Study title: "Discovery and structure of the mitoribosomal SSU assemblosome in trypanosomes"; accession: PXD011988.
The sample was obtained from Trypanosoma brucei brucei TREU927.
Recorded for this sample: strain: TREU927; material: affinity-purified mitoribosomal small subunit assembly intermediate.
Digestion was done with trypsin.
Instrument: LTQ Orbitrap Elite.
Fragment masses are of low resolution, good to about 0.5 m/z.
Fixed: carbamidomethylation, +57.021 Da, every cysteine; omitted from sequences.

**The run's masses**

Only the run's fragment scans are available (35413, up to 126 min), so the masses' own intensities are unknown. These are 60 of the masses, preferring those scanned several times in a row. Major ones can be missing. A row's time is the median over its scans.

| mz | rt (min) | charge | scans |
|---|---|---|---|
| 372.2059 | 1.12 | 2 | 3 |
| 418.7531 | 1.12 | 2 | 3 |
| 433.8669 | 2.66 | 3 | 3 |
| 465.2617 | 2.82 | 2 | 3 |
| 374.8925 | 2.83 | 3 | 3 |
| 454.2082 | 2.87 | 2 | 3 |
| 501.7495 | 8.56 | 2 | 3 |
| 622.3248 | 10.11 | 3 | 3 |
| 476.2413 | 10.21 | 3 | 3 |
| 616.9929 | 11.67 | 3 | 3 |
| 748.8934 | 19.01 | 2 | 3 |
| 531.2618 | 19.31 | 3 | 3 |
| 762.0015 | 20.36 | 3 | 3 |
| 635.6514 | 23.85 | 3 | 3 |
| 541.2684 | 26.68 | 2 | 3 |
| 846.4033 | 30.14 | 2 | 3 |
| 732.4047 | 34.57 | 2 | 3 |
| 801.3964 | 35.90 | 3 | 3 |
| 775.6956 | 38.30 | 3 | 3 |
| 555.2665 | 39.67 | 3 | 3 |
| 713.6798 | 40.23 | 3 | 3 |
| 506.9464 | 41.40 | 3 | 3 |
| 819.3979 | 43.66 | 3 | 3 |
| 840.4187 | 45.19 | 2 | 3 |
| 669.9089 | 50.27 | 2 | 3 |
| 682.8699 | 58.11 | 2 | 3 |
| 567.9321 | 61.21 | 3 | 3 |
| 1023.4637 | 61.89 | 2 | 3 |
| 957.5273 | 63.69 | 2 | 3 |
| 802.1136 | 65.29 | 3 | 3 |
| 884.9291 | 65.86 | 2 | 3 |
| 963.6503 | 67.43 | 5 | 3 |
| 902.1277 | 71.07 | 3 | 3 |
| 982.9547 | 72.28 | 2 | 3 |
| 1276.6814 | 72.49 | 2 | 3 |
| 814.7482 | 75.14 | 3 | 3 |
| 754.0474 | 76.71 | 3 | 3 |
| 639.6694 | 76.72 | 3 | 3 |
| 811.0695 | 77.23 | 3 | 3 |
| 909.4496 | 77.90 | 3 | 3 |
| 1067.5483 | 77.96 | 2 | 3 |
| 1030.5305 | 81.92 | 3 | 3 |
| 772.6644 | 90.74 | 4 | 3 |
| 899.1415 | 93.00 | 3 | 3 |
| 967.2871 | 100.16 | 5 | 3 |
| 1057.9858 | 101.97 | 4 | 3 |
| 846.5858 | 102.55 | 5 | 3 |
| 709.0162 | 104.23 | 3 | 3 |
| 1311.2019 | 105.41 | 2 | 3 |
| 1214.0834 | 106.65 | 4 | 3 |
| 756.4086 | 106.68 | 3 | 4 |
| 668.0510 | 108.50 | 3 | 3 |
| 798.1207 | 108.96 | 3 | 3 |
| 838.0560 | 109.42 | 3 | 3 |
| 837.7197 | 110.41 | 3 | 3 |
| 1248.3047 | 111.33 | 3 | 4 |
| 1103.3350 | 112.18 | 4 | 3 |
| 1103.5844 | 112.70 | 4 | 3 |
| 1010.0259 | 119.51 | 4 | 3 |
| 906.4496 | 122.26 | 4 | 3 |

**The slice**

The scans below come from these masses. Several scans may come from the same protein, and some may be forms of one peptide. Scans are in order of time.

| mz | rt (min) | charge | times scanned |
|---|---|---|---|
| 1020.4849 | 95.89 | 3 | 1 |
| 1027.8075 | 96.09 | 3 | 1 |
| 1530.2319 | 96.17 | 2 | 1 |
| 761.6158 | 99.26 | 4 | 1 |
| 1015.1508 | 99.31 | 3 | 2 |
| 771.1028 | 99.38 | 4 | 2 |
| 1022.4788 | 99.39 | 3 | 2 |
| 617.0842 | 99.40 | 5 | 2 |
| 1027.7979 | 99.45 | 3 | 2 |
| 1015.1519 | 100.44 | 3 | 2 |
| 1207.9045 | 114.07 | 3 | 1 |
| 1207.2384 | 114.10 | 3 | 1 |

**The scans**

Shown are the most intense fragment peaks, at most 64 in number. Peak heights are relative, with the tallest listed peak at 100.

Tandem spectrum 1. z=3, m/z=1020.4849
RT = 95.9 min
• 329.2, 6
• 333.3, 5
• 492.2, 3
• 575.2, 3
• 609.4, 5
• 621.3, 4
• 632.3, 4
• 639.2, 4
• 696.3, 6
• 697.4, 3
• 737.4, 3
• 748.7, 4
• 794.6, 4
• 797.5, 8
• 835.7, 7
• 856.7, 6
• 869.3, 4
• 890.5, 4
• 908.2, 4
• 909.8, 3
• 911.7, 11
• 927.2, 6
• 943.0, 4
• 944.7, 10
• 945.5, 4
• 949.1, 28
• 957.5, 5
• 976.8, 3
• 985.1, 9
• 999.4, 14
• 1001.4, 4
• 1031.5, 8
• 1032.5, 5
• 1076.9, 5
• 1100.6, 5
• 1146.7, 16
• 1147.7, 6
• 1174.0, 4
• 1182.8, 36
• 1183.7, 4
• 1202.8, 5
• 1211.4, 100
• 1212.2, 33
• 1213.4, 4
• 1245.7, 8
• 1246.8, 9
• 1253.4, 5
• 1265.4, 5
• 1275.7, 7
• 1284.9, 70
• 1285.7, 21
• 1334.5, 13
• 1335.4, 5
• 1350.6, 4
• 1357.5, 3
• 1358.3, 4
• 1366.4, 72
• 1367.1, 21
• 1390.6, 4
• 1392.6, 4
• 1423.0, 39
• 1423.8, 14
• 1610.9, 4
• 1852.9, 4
Labelled peaks:
ion	m/z
y3 +SAR	333.3
y5 +YL	609.4
y7 +TS	797.5
y8 +F	944.7
y9 +S	1031.5
y10 +D	1146.7
y11 +V	1245.7
y13²⁺ +HL	748.7
y14 +D	1610.9
y16 +LE	1852.9
y16²⁺	927.2
y19²⁺ +LAD	1076.9
y22²⁺ +GPD	1211.4
y23²⁺ +M(ox)	1284.9
y24²⁺ +Y	1366.4
y25²⁺ +L	1423.0
b3 +SQL	329.2
b4 +Y	492.2
b5 +M(ox)	639.2
b17²⁺	957.5
y23-H2O²⁺	1275.7
b5-H2O	621.3
b8-H2O	890.5
y21²⁺ or b21²⁺	1182.8
y9 isotope	1032.5
y10 isotope	1147.7
Proposed peptide: SQLYM(ox)GPDLADLEDHLVDSFTSYLSAR 99%
Source protein: p22 protein (Tb06.4M18.910, Q584R4)

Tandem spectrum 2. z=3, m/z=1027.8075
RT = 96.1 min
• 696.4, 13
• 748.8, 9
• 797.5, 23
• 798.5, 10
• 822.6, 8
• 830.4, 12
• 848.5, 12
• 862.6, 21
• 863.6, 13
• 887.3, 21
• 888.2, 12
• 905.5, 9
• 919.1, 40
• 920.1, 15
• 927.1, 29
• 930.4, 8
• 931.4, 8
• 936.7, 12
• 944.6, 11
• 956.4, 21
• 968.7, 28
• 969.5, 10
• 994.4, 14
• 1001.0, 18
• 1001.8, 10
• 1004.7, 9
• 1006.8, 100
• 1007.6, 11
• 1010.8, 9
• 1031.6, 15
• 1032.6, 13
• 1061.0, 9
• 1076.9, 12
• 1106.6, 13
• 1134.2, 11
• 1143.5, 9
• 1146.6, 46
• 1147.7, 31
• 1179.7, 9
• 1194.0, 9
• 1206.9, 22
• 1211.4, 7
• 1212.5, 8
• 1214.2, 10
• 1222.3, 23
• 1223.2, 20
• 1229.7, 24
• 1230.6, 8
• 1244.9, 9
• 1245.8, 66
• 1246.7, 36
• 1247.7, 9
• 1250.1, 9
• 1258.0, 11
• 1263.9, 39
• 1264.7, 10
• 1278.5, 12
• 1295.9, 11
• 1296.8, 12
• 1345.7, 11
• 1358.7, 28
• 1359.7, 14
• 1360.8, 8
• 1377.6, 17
Relative to scan 1, this peptide measures about 21.97 Da heavier. Shared peaks include scan 1's y7, y8, y9, y10, y11, y13²⁺, y16²⁺ and y19²⁺. Moved by the same mass, divided by the ion's charge: scan 1's b17²⁺ to 968.7, y22²⁺ to 1222.3, y23²⁺ to 1295.9.
Labelled peaks:
ion	m/z
y7	797.5
y8 +F	944.6
y9 +S	1031.6
y10 +D	1146.6
y11 +V	1245.8
y12 +L	1358.7
y13²⁺ +H	748.8
y16²⁺ +LED	927.1
y19²⁺ +LAD	1076.9
y22²⁺ +GPD(na)	1222.3
y23²⁺ +M(ox)	1295.9
b8	930.4
b11 +LAD	1229.7
b15²⁺	862.6
b16²⁺ +L	919.1
b17²⁺ +V	968.7
b11-H2O	1211.4
b11-NH3	1212.5
y6 or b6	696.4
y7 isotope	798.5
y10 isotope	1147.7
b11 isotope	1230.6
y11 isotope	1246.7
y12 isotope	1359.7
Proposed peptide: SQLYM(ox)GPDLADLEDHLVDSFTSYLSAR plus a sodium ion in place of a proton (+21.982 Da), site not determined 90%
Source protein: p22 protein (Tb06.4M18.910, Q584R4)

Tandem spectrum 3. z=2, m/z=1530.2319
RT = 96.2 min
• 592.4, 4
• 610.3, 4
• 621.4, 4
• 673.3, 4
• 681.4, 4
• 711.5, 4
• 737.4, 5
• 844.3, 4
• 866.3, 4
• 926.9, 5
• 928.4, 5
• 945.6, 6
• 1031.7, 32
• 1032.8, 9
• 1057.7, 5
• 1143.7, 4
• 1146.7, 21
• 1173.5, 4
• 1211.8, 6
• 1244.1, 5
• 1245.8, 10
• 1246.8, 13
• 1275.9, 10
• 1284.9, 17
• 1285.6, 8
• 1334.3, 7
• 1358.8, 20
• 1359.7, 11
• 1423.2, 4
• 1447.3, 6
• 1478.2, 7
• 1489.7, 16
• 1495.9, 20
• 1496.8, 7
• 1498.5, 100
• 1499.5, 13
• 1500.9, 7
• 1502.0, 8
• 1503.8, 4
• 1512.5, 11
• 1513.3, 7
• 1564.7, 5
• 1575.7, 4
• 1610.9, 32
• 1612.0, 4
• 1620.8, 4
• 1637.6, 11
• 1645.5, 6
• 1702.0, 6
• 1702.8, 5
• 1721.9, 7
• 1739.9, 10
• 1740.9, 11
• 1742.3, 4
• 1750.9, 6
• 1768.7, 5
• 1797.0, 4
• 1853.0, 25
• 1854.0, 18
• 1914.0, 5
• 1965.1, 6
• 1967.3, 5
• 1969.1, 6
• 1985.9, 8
Same neutral mass as scan 1, in a different charge state and at about the same time. Recurring here: scan 1's y9, y10, y11, y14, y16 and y23²⁺.
Labelled peaks:
ion	m/z
y9	1031.7
y10 +D	1146.7
y11 +V	1245.8
y12 +L	1358.8
y13 +H	1495.9
y14 +D	1610.9
y15 +E	1739.9
y16 +L	1853.0
y23²⁺	1284.9
b14	1564.7
b15 +H	1702.0
b17 +LV	1914.0
y5-NH3	592.4
y15-H2O	1721.9
y23-H2O²⁺	1275.9
b5-H2O	621.4
b16-H2O	1797.0
y9 isotope	1032.8
y12 isotope	1359.7
y13 isotope	1496.8
y14 isotope	1612.0
y15 isotope	1740.9
y16 isotope	1854.0
Proposed peptide: SQLYM(ox)GPDLADLEDHLVDSFTSYLSAR 90%
Source protein: p22 protein (Tb06.4M18.910, Q584R4)

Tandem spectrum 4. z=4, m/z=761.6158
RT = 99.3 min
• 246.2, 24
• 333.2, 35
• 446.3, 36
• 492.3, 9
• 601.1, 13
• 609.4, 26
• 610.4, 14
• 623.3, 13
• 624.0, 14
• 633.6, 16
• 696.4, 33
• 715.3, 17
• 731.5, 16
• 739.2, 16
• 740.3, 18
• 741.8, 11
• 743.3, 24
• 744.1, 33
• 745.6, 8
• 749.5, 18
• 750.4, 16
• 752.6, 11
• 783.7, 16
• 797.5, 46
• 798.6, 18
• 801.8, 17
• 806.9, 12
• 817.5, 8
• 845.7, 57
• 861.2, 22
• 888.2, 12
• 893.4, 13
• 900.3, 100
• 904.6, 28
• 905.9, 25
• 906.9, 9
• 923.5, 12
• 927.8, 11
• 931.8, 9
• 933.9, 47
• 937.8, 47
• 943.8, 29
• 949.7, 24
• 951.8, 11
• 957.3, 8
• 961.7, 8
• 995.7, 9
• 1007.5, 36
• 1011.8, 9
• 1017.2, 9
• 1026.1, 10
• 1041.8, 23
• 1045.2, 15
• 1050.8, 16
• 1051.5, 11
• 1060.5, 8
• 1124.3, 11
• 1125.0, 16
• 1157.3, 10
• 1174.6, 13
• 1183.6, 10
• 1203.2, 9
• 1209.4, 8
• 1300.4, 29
Compared with scan 1, this peptide measures about 16.00 Da lighter. The peaks in common include scan 1's b4, y3, y5 and y7. Shifted by that mass, divided by the ion's charge: that scan's b5 to 623.3, b17²⁺ to 949.7.
Labelled peaks:
ion	m/z
y2 +AR	246.2
y3 +S	333.2
y4 +L	446.3
y5 +Y	609.4
y6 +S	696.4
y7 +T	797.5
y25³⁺	943.8
b4	492.3
b5 +M	623.3
b16²⁺	900.3
b17²⁺ +V	949.7
b19²⁺ +DS	1050.8
b20²⁺ +F	1124.3
b21²⁺ or b11-NH3	1174.6
y5 isotope	610.4
y7 isotope	798.6
Proposed peptide: SQLYMGPDLADLEDHLVDSFTSYLSAR 99%
Source protein: p22 protein (Tb06.4M18.910, Q584R4)

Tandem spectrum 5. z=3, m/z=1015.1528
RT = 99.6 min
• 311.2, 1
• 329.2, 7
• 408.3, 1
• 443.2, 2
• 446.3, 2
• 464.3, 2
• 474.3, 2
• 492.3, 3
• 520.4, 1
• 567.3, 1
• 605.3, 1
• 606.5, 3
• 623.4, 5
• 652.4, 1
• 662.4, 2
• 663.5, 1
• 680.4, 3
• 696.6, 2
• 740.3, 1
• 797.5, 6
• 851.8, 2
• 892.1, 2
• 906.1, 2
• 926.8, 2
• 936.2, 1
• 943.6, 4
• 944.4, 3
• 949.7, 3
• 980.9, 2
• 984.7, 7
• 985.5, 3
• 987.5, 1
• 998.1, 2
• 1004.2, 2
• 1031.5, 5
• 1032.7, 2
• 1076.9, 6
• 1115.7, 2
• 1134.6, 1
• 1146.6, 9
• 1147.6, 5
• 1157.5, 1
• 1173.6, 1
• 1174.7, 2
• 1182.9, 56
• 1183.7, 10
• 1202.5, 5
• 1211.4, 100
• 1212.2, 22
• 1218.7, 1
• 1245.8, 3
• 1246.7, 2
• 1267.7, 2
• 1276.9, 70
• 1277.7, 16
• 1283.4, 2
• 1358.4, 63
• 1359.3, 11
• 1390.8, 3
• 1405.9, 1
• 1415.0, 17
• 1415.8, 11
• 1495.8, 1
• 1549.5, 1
Same neutral mass as scan 4, at another charge and at about the same time. The peaks in common include scan 4's b4, b5, b17²⁺, y7 and y25³⁺.
Labelled peaks:
ion	m/z
y7	797.5
y9 +SF	1031.5
y10 +D	1146.6
y11 +V	1245.8
y17²⁺	984.7
y19²⁺ +LA	1076.9
y21²⁺ +PD	1182.9
y22²⁺ +G	1211.4
y23²⁺ +M	1276.9
y24²⁺ +Y	1358.4
y25²⁺ +L	1415.0
y25³⁺	943.6
b3 +SQL	329.2
b4 +Y	492.3
b5 +M	623.4
b6 +G	680.4
b17²⁺	949.7
b21²⁺	1174.7
y23-H2O²⁺	1267.7
b5-NH3	606.5
b6-H2O	662.4
b13-H2O	1415.8
b18-H2O²⁺	998.1
b25-H2O²⁺	1390.8
b6-H2O isotope	663.5
y10 isotope	1147.6
y11 isotope	1246.7
Proposed peptide: SQLYMGPDLADLEDHLVDSFTSYLSAR 99%
Source protein: p22 protein (Tb06.4M18.910, Q584R4)

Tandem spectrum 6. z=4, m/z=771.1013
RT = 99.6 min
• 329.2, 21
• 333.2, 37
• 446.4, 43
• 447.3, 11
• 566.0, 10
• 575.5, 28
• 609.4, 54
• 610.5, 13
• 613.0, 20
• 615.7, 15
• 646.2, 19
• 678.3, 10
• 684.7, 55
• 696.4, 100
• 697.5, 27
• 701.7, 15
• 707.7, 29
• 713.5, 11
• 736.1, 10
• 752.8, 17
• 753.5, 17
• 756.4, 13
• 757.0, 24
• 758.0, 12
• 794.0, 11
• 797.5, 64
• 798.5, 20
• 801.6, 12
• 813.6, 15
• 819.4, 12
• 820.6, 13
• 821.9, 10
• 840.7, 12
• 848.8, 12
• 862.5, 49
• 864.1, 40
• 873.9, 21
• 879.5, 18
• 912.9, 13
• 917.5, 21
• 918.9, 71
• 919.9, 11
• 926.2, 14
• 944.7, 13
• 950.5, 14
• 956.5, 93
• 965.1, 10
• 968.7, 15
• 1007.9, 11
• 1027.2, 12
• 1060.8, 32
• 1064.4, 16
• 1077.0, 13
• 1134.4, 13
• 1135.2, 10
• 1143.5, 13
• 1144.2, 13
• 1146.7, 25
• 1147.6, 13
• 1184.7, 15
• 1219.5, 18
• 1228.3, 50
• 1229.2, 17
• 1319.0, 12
Relative to scan 5, this peptide measures about 37.94 Da heavier. Recurring here: that scan's b3, y7 and y10. Shifted by that mass, divided by the ion's charge: that scan's b17²⁺ to 968.7, y25³⁺ to 956.5.
Labelled peaks:
ion	m/z
y3 +SAR	333.2
y4 +L	446.4
y5 +Y	609.4
y6 +S	696.4
y7 +T	797.5
y10 +DSF	1146.7
y23³⁺	864.1
y25³⁺ +LY	956.5
b3 +SQL	329.2
b14²⁺	794.0
b15²⁺ +H	862.5
b17²⁺ +LV	968.7
b23²⁺	1319.0
b21-H2O²⁺	1184.7
b22-H2O²⁺	1228.3
b16²⁺ or y24³⁺	918.9
y4 isotope	447.3
y5 isotope	610.5
y6 isotope	697.5
y7 isotope	798.5
y10 isotope	1147.6
Proposed peptide: SQLYMGPDLADLEDHLVDSFTSYLSAR + a calcium ion in place of two protons (+37.947 Da) (site open) 90%
Source protein: p22 protein (Tb06.4M18.910, Q584R4)

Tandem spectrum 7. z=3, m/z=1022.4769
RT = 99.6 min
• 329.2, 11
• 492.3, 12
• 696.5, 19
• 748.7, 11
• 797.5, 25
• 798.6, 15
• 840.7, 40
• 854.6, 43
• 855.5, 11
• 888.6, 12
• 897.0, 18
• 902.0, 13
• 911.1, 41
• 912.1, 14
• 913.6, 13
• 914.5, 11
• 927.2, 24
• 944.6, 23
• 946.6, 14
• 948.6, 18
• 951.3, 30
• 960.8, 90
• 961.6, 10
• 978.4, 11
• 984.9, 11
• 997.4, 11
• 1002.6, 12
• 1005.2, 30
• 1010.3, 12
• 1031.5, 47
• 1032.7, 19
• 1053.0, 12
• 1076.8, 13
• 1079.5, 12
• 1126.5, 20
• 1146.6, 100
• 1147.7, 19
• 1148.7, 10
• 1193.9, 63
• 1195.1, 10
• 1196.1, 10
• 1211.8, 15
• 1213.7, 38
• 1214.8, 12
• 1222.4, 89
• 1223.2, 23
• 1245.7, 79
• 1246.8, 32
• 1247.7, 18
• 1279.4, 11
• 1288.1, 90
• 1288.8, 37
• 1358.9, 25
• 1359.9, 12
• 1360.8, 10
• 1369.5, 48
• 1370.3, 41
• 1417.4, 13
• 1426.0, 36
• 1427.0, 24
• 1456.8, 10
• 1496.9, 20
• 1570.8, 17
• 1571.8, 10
Compared with scan 2, the neutral mass is about 15.99 Da lighter. Shared peaks include that scan's y8, y9, y10, y11, y12, y13²⁺, y16²⁺ and y22²⁺. Moved by the same mass, divided by the ion's charge: that scan's b11 to 1213.7, b15²⁺ to 854.6, b16²⁺ to 911.1, b17²⁺ to 960.8.
Labelled peaks:
ion	m/z
y6	696.5
y7 +T	797.5
y8 +F	944.6
y9 +S	1031.5
y10 +D	1146.6
y11 +V	1245.7
y12 +L	1358.9
y13²⁺ +H	748.7
y16²⁺ +LED	927.2
y21²⁺	1193.9
y22²⁺ +G	1222.4
y24²⁺ +YM	1369.5
y25²⁺ +L	1426.0
b3 +SQL	329.2
b4 +Y	492.3
b10	1076.8
b11 +D(na)	1213.7
b14 +LED	1570.8
b15²⁺ +H	854.6
b16²⁺ +L	911.1
b17²⁺ +V	960.8
b16-H2O²⁺	902.0
y7 isotope	798.6
y9 isotope	1032.7
y10 isotope	1147.7
b11 isotope	1214.8
y11 isotope	1246.8
y12 isotope	1359.9
b14 isotope	1571.8
Proposed peptide: SQLYMGPDLADLEDHLVDSFTSYLSAR with a sodium ion in place of a proton (+21.982 Da); the site is not settled 90%
Source protein: p22 protein (Tb06.4M18.910, Q584R4)

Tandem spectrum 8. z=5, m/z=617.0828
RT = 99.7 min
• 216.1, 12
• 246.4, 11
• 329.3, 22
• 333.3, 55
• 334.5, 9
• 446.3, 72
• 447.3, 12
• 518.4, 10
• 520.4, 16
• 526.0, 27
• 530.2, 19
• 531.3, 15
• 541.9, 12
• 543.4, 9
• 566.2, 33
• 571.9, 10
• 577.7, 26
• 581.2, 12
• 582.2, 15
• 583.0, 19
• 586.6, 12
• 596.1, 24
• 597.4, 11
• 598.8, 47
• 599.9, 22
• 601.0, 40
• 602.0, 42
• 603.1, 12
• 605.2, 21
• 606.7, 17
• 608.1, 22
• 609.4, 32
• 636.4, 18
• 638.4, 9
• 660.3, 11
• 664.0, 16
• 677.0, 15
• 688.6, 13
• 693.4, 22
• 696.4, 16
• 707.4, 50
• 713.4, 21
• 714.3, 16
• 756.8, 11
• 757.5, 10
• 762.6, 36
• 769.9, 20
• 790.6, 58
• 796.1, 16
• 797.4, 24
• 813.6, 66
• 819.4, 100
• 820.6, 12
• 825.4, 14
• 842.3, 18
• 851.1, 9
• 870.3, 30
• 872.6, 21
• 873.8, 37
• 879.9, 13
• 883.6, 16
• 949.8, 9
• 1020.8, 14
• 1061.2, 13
Labelled peaks:
ion	m/z
y3 +SAR	333.3
y4 +L	446.3
y5 +Y	609.4
y6 +S	696.4
y7 +T	797.4
b2 +SQ	216.1
b3 +L	329.3
b17²⁺	949.8
y4 isotope	447.3
Proposed peptide: SQLYMGPDLADLEDHLVDSFTSYLSAR with a calcium ion in place of two protons (+37.947 Da); the site is not settled 40%; or something unlisted 60%
Source protein: p22 protein (Tb06.4M18.910, Q584R4), if the peptide is right

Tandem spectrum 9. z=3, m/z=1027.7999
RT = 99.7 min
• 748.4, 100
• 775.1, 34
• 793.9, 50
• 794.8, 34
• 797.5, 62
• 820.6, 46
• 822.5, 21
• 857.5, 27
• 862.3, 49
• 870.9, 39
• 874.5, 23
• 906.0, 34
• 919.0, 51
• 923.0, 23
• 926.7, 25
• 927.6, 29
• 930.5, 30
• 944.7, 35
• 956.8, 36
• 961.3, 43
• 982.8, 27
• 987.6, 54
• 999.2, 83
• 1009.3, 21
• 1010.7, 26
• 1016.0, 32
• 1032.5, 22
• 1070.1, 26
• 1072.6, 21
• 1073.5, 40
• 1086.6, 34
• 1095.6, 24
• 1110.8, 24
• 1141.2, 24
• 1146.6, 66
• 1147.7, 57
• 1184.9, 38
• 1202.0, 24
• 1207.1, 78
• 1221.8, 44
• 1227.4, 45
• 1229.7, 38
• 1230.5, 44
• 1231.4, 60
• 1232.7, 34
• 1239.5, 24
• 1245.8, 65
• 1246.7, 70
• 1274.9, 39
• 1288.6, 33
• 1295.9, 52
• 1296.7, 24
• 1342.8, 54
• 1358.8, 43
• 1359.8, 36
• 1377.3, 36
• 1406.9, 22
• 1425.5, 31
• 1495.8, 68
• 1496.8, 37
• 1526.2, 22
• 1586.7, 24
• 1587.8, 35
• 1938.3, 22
Labelled peaks:
ion	m/z
y7	797.5
y8 +F	944.7
y10 +DS	1146.6
y11 +V	1245.8
y12 +L	1358.8
y13 +H	1495.8
y13²⁺	748.4
y15²⁺ +ED	870.9
y19²⁺	1095.6
y21²⁺ +PD	1202.0
y22²⁺ +G	1230.5
y22³⁺	820.6
y23²⁺ +M	1295.9
y24²⁺ +Y	1377.3
y26³⁺ +QL	999.2
b11	1229.7
b12 +L	1342.8
b14 +ED	1586.7
b14²⁺	793.9
b16²⁺ +HL	919.0
b8-H2O	874.5
b9-H2O	987.6
y10 isotope	1147.7
y12 isotope	1359.8
y13 isotope	1496.8
Proposed peptide: SQLYMGPDLADLEDHLVDSFTSYLSAR plus a calcium ion in place of two protons (+37.947 Da), site not determined 40%; or something unlisted 60%
Source protein: p22 protein (Tb06.4M18.910, Q584R4), if the peptide is right

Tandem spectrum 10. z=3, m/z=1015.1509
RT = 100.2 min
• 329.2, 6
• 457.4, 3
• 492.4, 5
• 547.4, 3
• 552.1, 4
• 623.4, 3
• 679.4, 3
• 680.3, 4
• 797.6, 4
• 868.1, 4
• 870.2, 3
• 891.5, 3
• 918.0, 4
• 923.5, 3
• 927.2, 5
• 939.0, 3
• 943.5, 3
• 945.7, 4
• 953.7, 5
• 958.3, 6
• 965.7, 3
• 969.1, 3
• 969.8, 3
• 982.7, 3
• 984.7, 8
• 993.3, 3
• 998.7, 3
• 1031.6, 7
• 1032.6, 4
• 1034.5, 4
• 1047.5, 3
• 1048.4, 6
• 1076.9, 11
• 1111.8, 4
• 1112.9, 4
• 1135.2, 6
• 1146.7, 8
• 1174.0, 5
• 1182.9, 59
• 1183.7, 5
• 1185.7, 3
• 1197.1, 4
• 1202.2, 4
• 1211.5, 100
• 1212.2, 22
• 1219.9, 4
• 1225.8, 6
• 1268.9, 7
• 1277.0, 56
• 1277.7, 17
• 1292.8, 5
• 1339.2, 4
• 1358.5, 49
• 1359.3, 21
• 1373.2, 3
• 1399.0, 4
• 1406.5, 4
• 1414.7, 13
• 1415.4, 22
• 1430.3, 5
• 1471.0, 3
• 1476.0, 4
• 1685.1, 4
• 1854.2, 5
Same neutral mass as scan 4, at another charge. Recurring here: that scan's b4, b5 and y7.
Labelled peaks:
ion	m/z
y7	797.6
y9 +SF	1031.6
y10 +D	1146.7
y16²⁺	927.2
y17²⁺ +D	984.7
y19²⁺ +LA	1076.9
y21²⁺ +PD	1182.9
y22²⁺ +G	1211.5
y23²⁺ +M	1277.0
y24²⁺ +Y	1358.5
y25²⁺ +L	1414.7
b3 +SQL	329.2
b4 +Y	492.4
b5 +M	623.4
b6 +G	680.3
y6-NH3	679.4
y9 isotope	1032.6
Proposed peptide: SQLYMGPDLADLEDHLVDSFTSYLSAR 90%
Source protein: p22 protein (Tb06.4M18.910, Q584R4)

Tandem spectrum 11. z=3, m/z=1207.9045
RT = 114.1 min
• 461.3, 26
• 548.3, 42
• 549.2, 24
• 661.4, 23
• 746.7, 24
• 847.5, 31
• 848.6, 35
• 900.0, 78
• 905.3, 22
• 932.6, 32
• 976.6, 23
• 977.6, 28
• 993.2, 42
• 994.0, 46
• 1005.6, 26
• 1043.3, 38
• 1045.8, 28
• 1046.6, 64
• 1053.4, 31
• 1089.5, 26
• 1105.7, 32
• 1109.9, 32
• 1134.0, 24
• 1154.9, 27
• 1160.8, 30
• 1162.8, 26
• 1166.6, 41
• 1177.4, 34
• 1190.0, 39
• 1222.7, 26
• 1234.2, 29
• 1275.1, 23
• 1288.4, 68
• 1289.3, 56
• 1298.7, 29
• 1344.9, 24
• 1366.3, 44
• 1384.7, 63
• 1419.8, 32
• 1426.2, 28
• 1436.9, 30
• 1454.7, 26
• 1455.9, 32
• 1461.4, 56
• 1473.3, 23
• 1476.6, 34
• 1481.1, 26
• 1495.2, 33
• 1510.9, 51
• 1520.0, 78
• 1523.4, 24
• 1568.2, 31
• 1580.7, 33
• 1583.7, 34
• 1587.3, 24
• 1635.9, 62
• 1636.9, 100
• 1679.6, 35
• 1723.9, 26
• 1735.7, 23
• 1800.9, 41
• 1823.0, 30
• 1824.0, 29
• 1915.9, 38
Labelled peaks:
ion	m/z
y4	461.3
y5 +S	548.3
y6 +L	661.4
y7 +W	847.5
y8 +E	976.6
y9 +E	1105.7
y12 +ADY	1454.7
y15²⁺ +SEQ	900.0
y16²⁺ +W	993.2
y19²⁺ +FSL	1166.6
y21²⁺ +DQ	1288.4
y22²⁺ +I	1344.9
y25²⁺ +ANF	1510.9
b9	932.6
b10 +I	1045.8
b11 +D	1160.8
b15	1635.9
Proposed peptide: GVNDTLANFIDQFSLWSEQADYEEWLSSINK with an M+2 precursor 40%; or GVNDTLANFIDQ(deam)FSLWSEQADYEEWLSSINK with an M+1 precursor 20%; or GVN(deam)DTLANFIDQFSLWSEQADYEEWLSSINK with an M+1 precursor 15%; or GVNDTLAN(deam)FIDQFSLWSEQADYEEWLSSINK with an M+1 precursor 10%
Source protein: p22 protein (Tb06.4M18.910, Q584R4)

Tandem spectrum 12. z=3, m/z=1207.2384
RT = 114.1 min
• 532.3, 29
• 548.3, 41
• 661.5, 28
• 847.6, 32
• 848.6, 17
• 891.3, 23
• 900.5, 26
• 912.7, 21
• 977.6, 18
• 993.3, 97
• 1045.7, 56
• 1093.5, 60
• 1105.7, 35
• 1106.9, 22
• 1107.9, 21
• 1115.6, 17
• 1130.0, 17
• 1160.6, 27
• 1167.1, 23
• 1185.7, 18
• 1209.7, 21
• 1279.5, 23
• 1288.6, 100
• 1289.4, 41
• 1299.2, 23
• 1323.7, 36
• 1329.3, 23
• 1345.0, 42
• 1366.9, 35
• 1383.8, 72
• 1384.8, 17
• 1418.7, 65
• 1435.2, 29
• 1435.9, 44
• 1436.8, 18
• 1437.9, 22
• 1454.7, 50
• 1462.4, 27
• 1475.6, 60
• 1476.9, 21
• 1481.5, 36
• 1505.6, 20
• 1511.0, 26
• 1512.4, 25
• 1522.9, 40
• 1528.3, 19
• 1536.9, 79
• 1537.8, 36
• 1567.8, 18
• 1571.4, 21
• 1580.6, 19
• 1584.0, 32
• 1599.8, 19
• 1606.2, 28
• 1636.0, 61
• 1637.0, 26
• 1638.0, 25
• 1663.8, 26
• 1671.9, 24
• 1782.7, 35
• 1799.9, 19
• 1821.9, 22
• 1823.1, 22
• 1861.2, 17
Labelled peaks:
ion	m/z
y5	548.3
y6 +L	661.5
y7 +W	847.6
y9 +EE	1105.7
y11 +DY	1383.8
y12 +A	1454.7
y16²⁺	993.3
y18²⁺ +SL	1093.5
y22²⁺	1345.0
y24²⁺ +NF	1475.6
y25²⁺ +A	1511.0
b10	1045.7
b11 +D	1160.6
b13 +QF	1435.9
b14 +S	1522.9
b15 +L	1636.0
b16 +W	1821.9
b26²⁺	1536.9
b27²⁺ +S	1580.6
y12-NH3	1437.9
b27-H2O²⁺	1571.4
y7 isotope	848.6
y11 isotope	1384.8
b15 isotope	1637.0
Proposed peptide: GVNDTLANFIDQFSLWSEQADYEEWLSSINK 99%
Source protein: p22 protein (Tb06.4M18.910, Q584R4)

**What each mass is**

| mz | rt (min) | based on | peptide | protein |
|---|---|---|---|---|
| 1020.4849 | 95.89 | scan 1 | SQLYM(ox)GPDLADLEDHLVDSFTSYLSAR | Tb06.4M18.910 |
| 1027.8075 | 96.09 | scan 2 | SQLYM(ox)GPDLADLEDHLVDSFTSYLSAR with a sodium ion in place of a proton (+21.982 Da) (unlocalised) | Tb06.4M18.910 |
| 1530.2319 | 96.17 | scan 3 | SQLYM(ox)GPDLADLEDHLVDSFTSYLSAR | Tb06.4M18.910 |
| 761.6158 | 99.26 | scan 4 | SQLYMGPDLADLEDHLVDSFTSYLSAR | Tb06.4M18.910 |
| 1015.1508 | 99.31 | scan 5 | SQLYMGPDLADLEDHLVDSFTSYLSAR | Tb06.4M18.910 |
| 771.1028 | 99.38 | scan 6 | SQLYMGPDLADLEDHLVDSFTSYLSAR, carrying a calcium ion in place of two protons (+37.947 Da) at an undetermined site | Tb06.4M18.910 |
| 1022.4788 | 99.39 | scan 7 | SQLYMGPDLADLEDHLVDSFTSYLSAR and a sodium ion in place of a proton (+21.982 Da), position not fixed by the fragments | Tb06.4M18.910 |
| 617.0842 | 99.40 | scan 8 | SQLYMGPDLADLEDHLVDSFTSYLSAR plus a calcium ion in place of two protons (+37.947 Da), site not determined (only a guess) | Tb06.4M18.910, if the peptide is right |
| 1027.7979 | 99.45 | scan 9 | SQLYMGPDLADLEDHLVDSFTSYLSAR and a calcium ion in place of two protons (+37.947 Da), position not fixed by the fragments (only a guess) | Tb06.4M18.910, if the peptide is right |
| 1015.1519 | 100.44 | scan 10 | SQLYMGPDLADLEDHLVDSFTSYLSAR | Tb06.4M18.910 |
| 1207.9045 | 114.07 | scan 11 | GVNDTLANFIDQFSLWSEQADYEEWLSSINK with an M+2 precursor (uncertain) | Tb06.4M18.910 |
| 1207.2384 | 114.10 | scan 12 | GVNDTLANFIDQFSLWSEQADYEEWLSSINK | Tb06.4M18.910 |

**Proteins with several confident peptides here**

- Scans 1, 2, 3, 4, 5, 6, 7, 10, 11 and 12: 2 peptides of p22 protein (Tb06.4M18.910, Q584R4). These scans cover residues 167-224 of its 227 residues. Scans 8 and 9 may belong here too.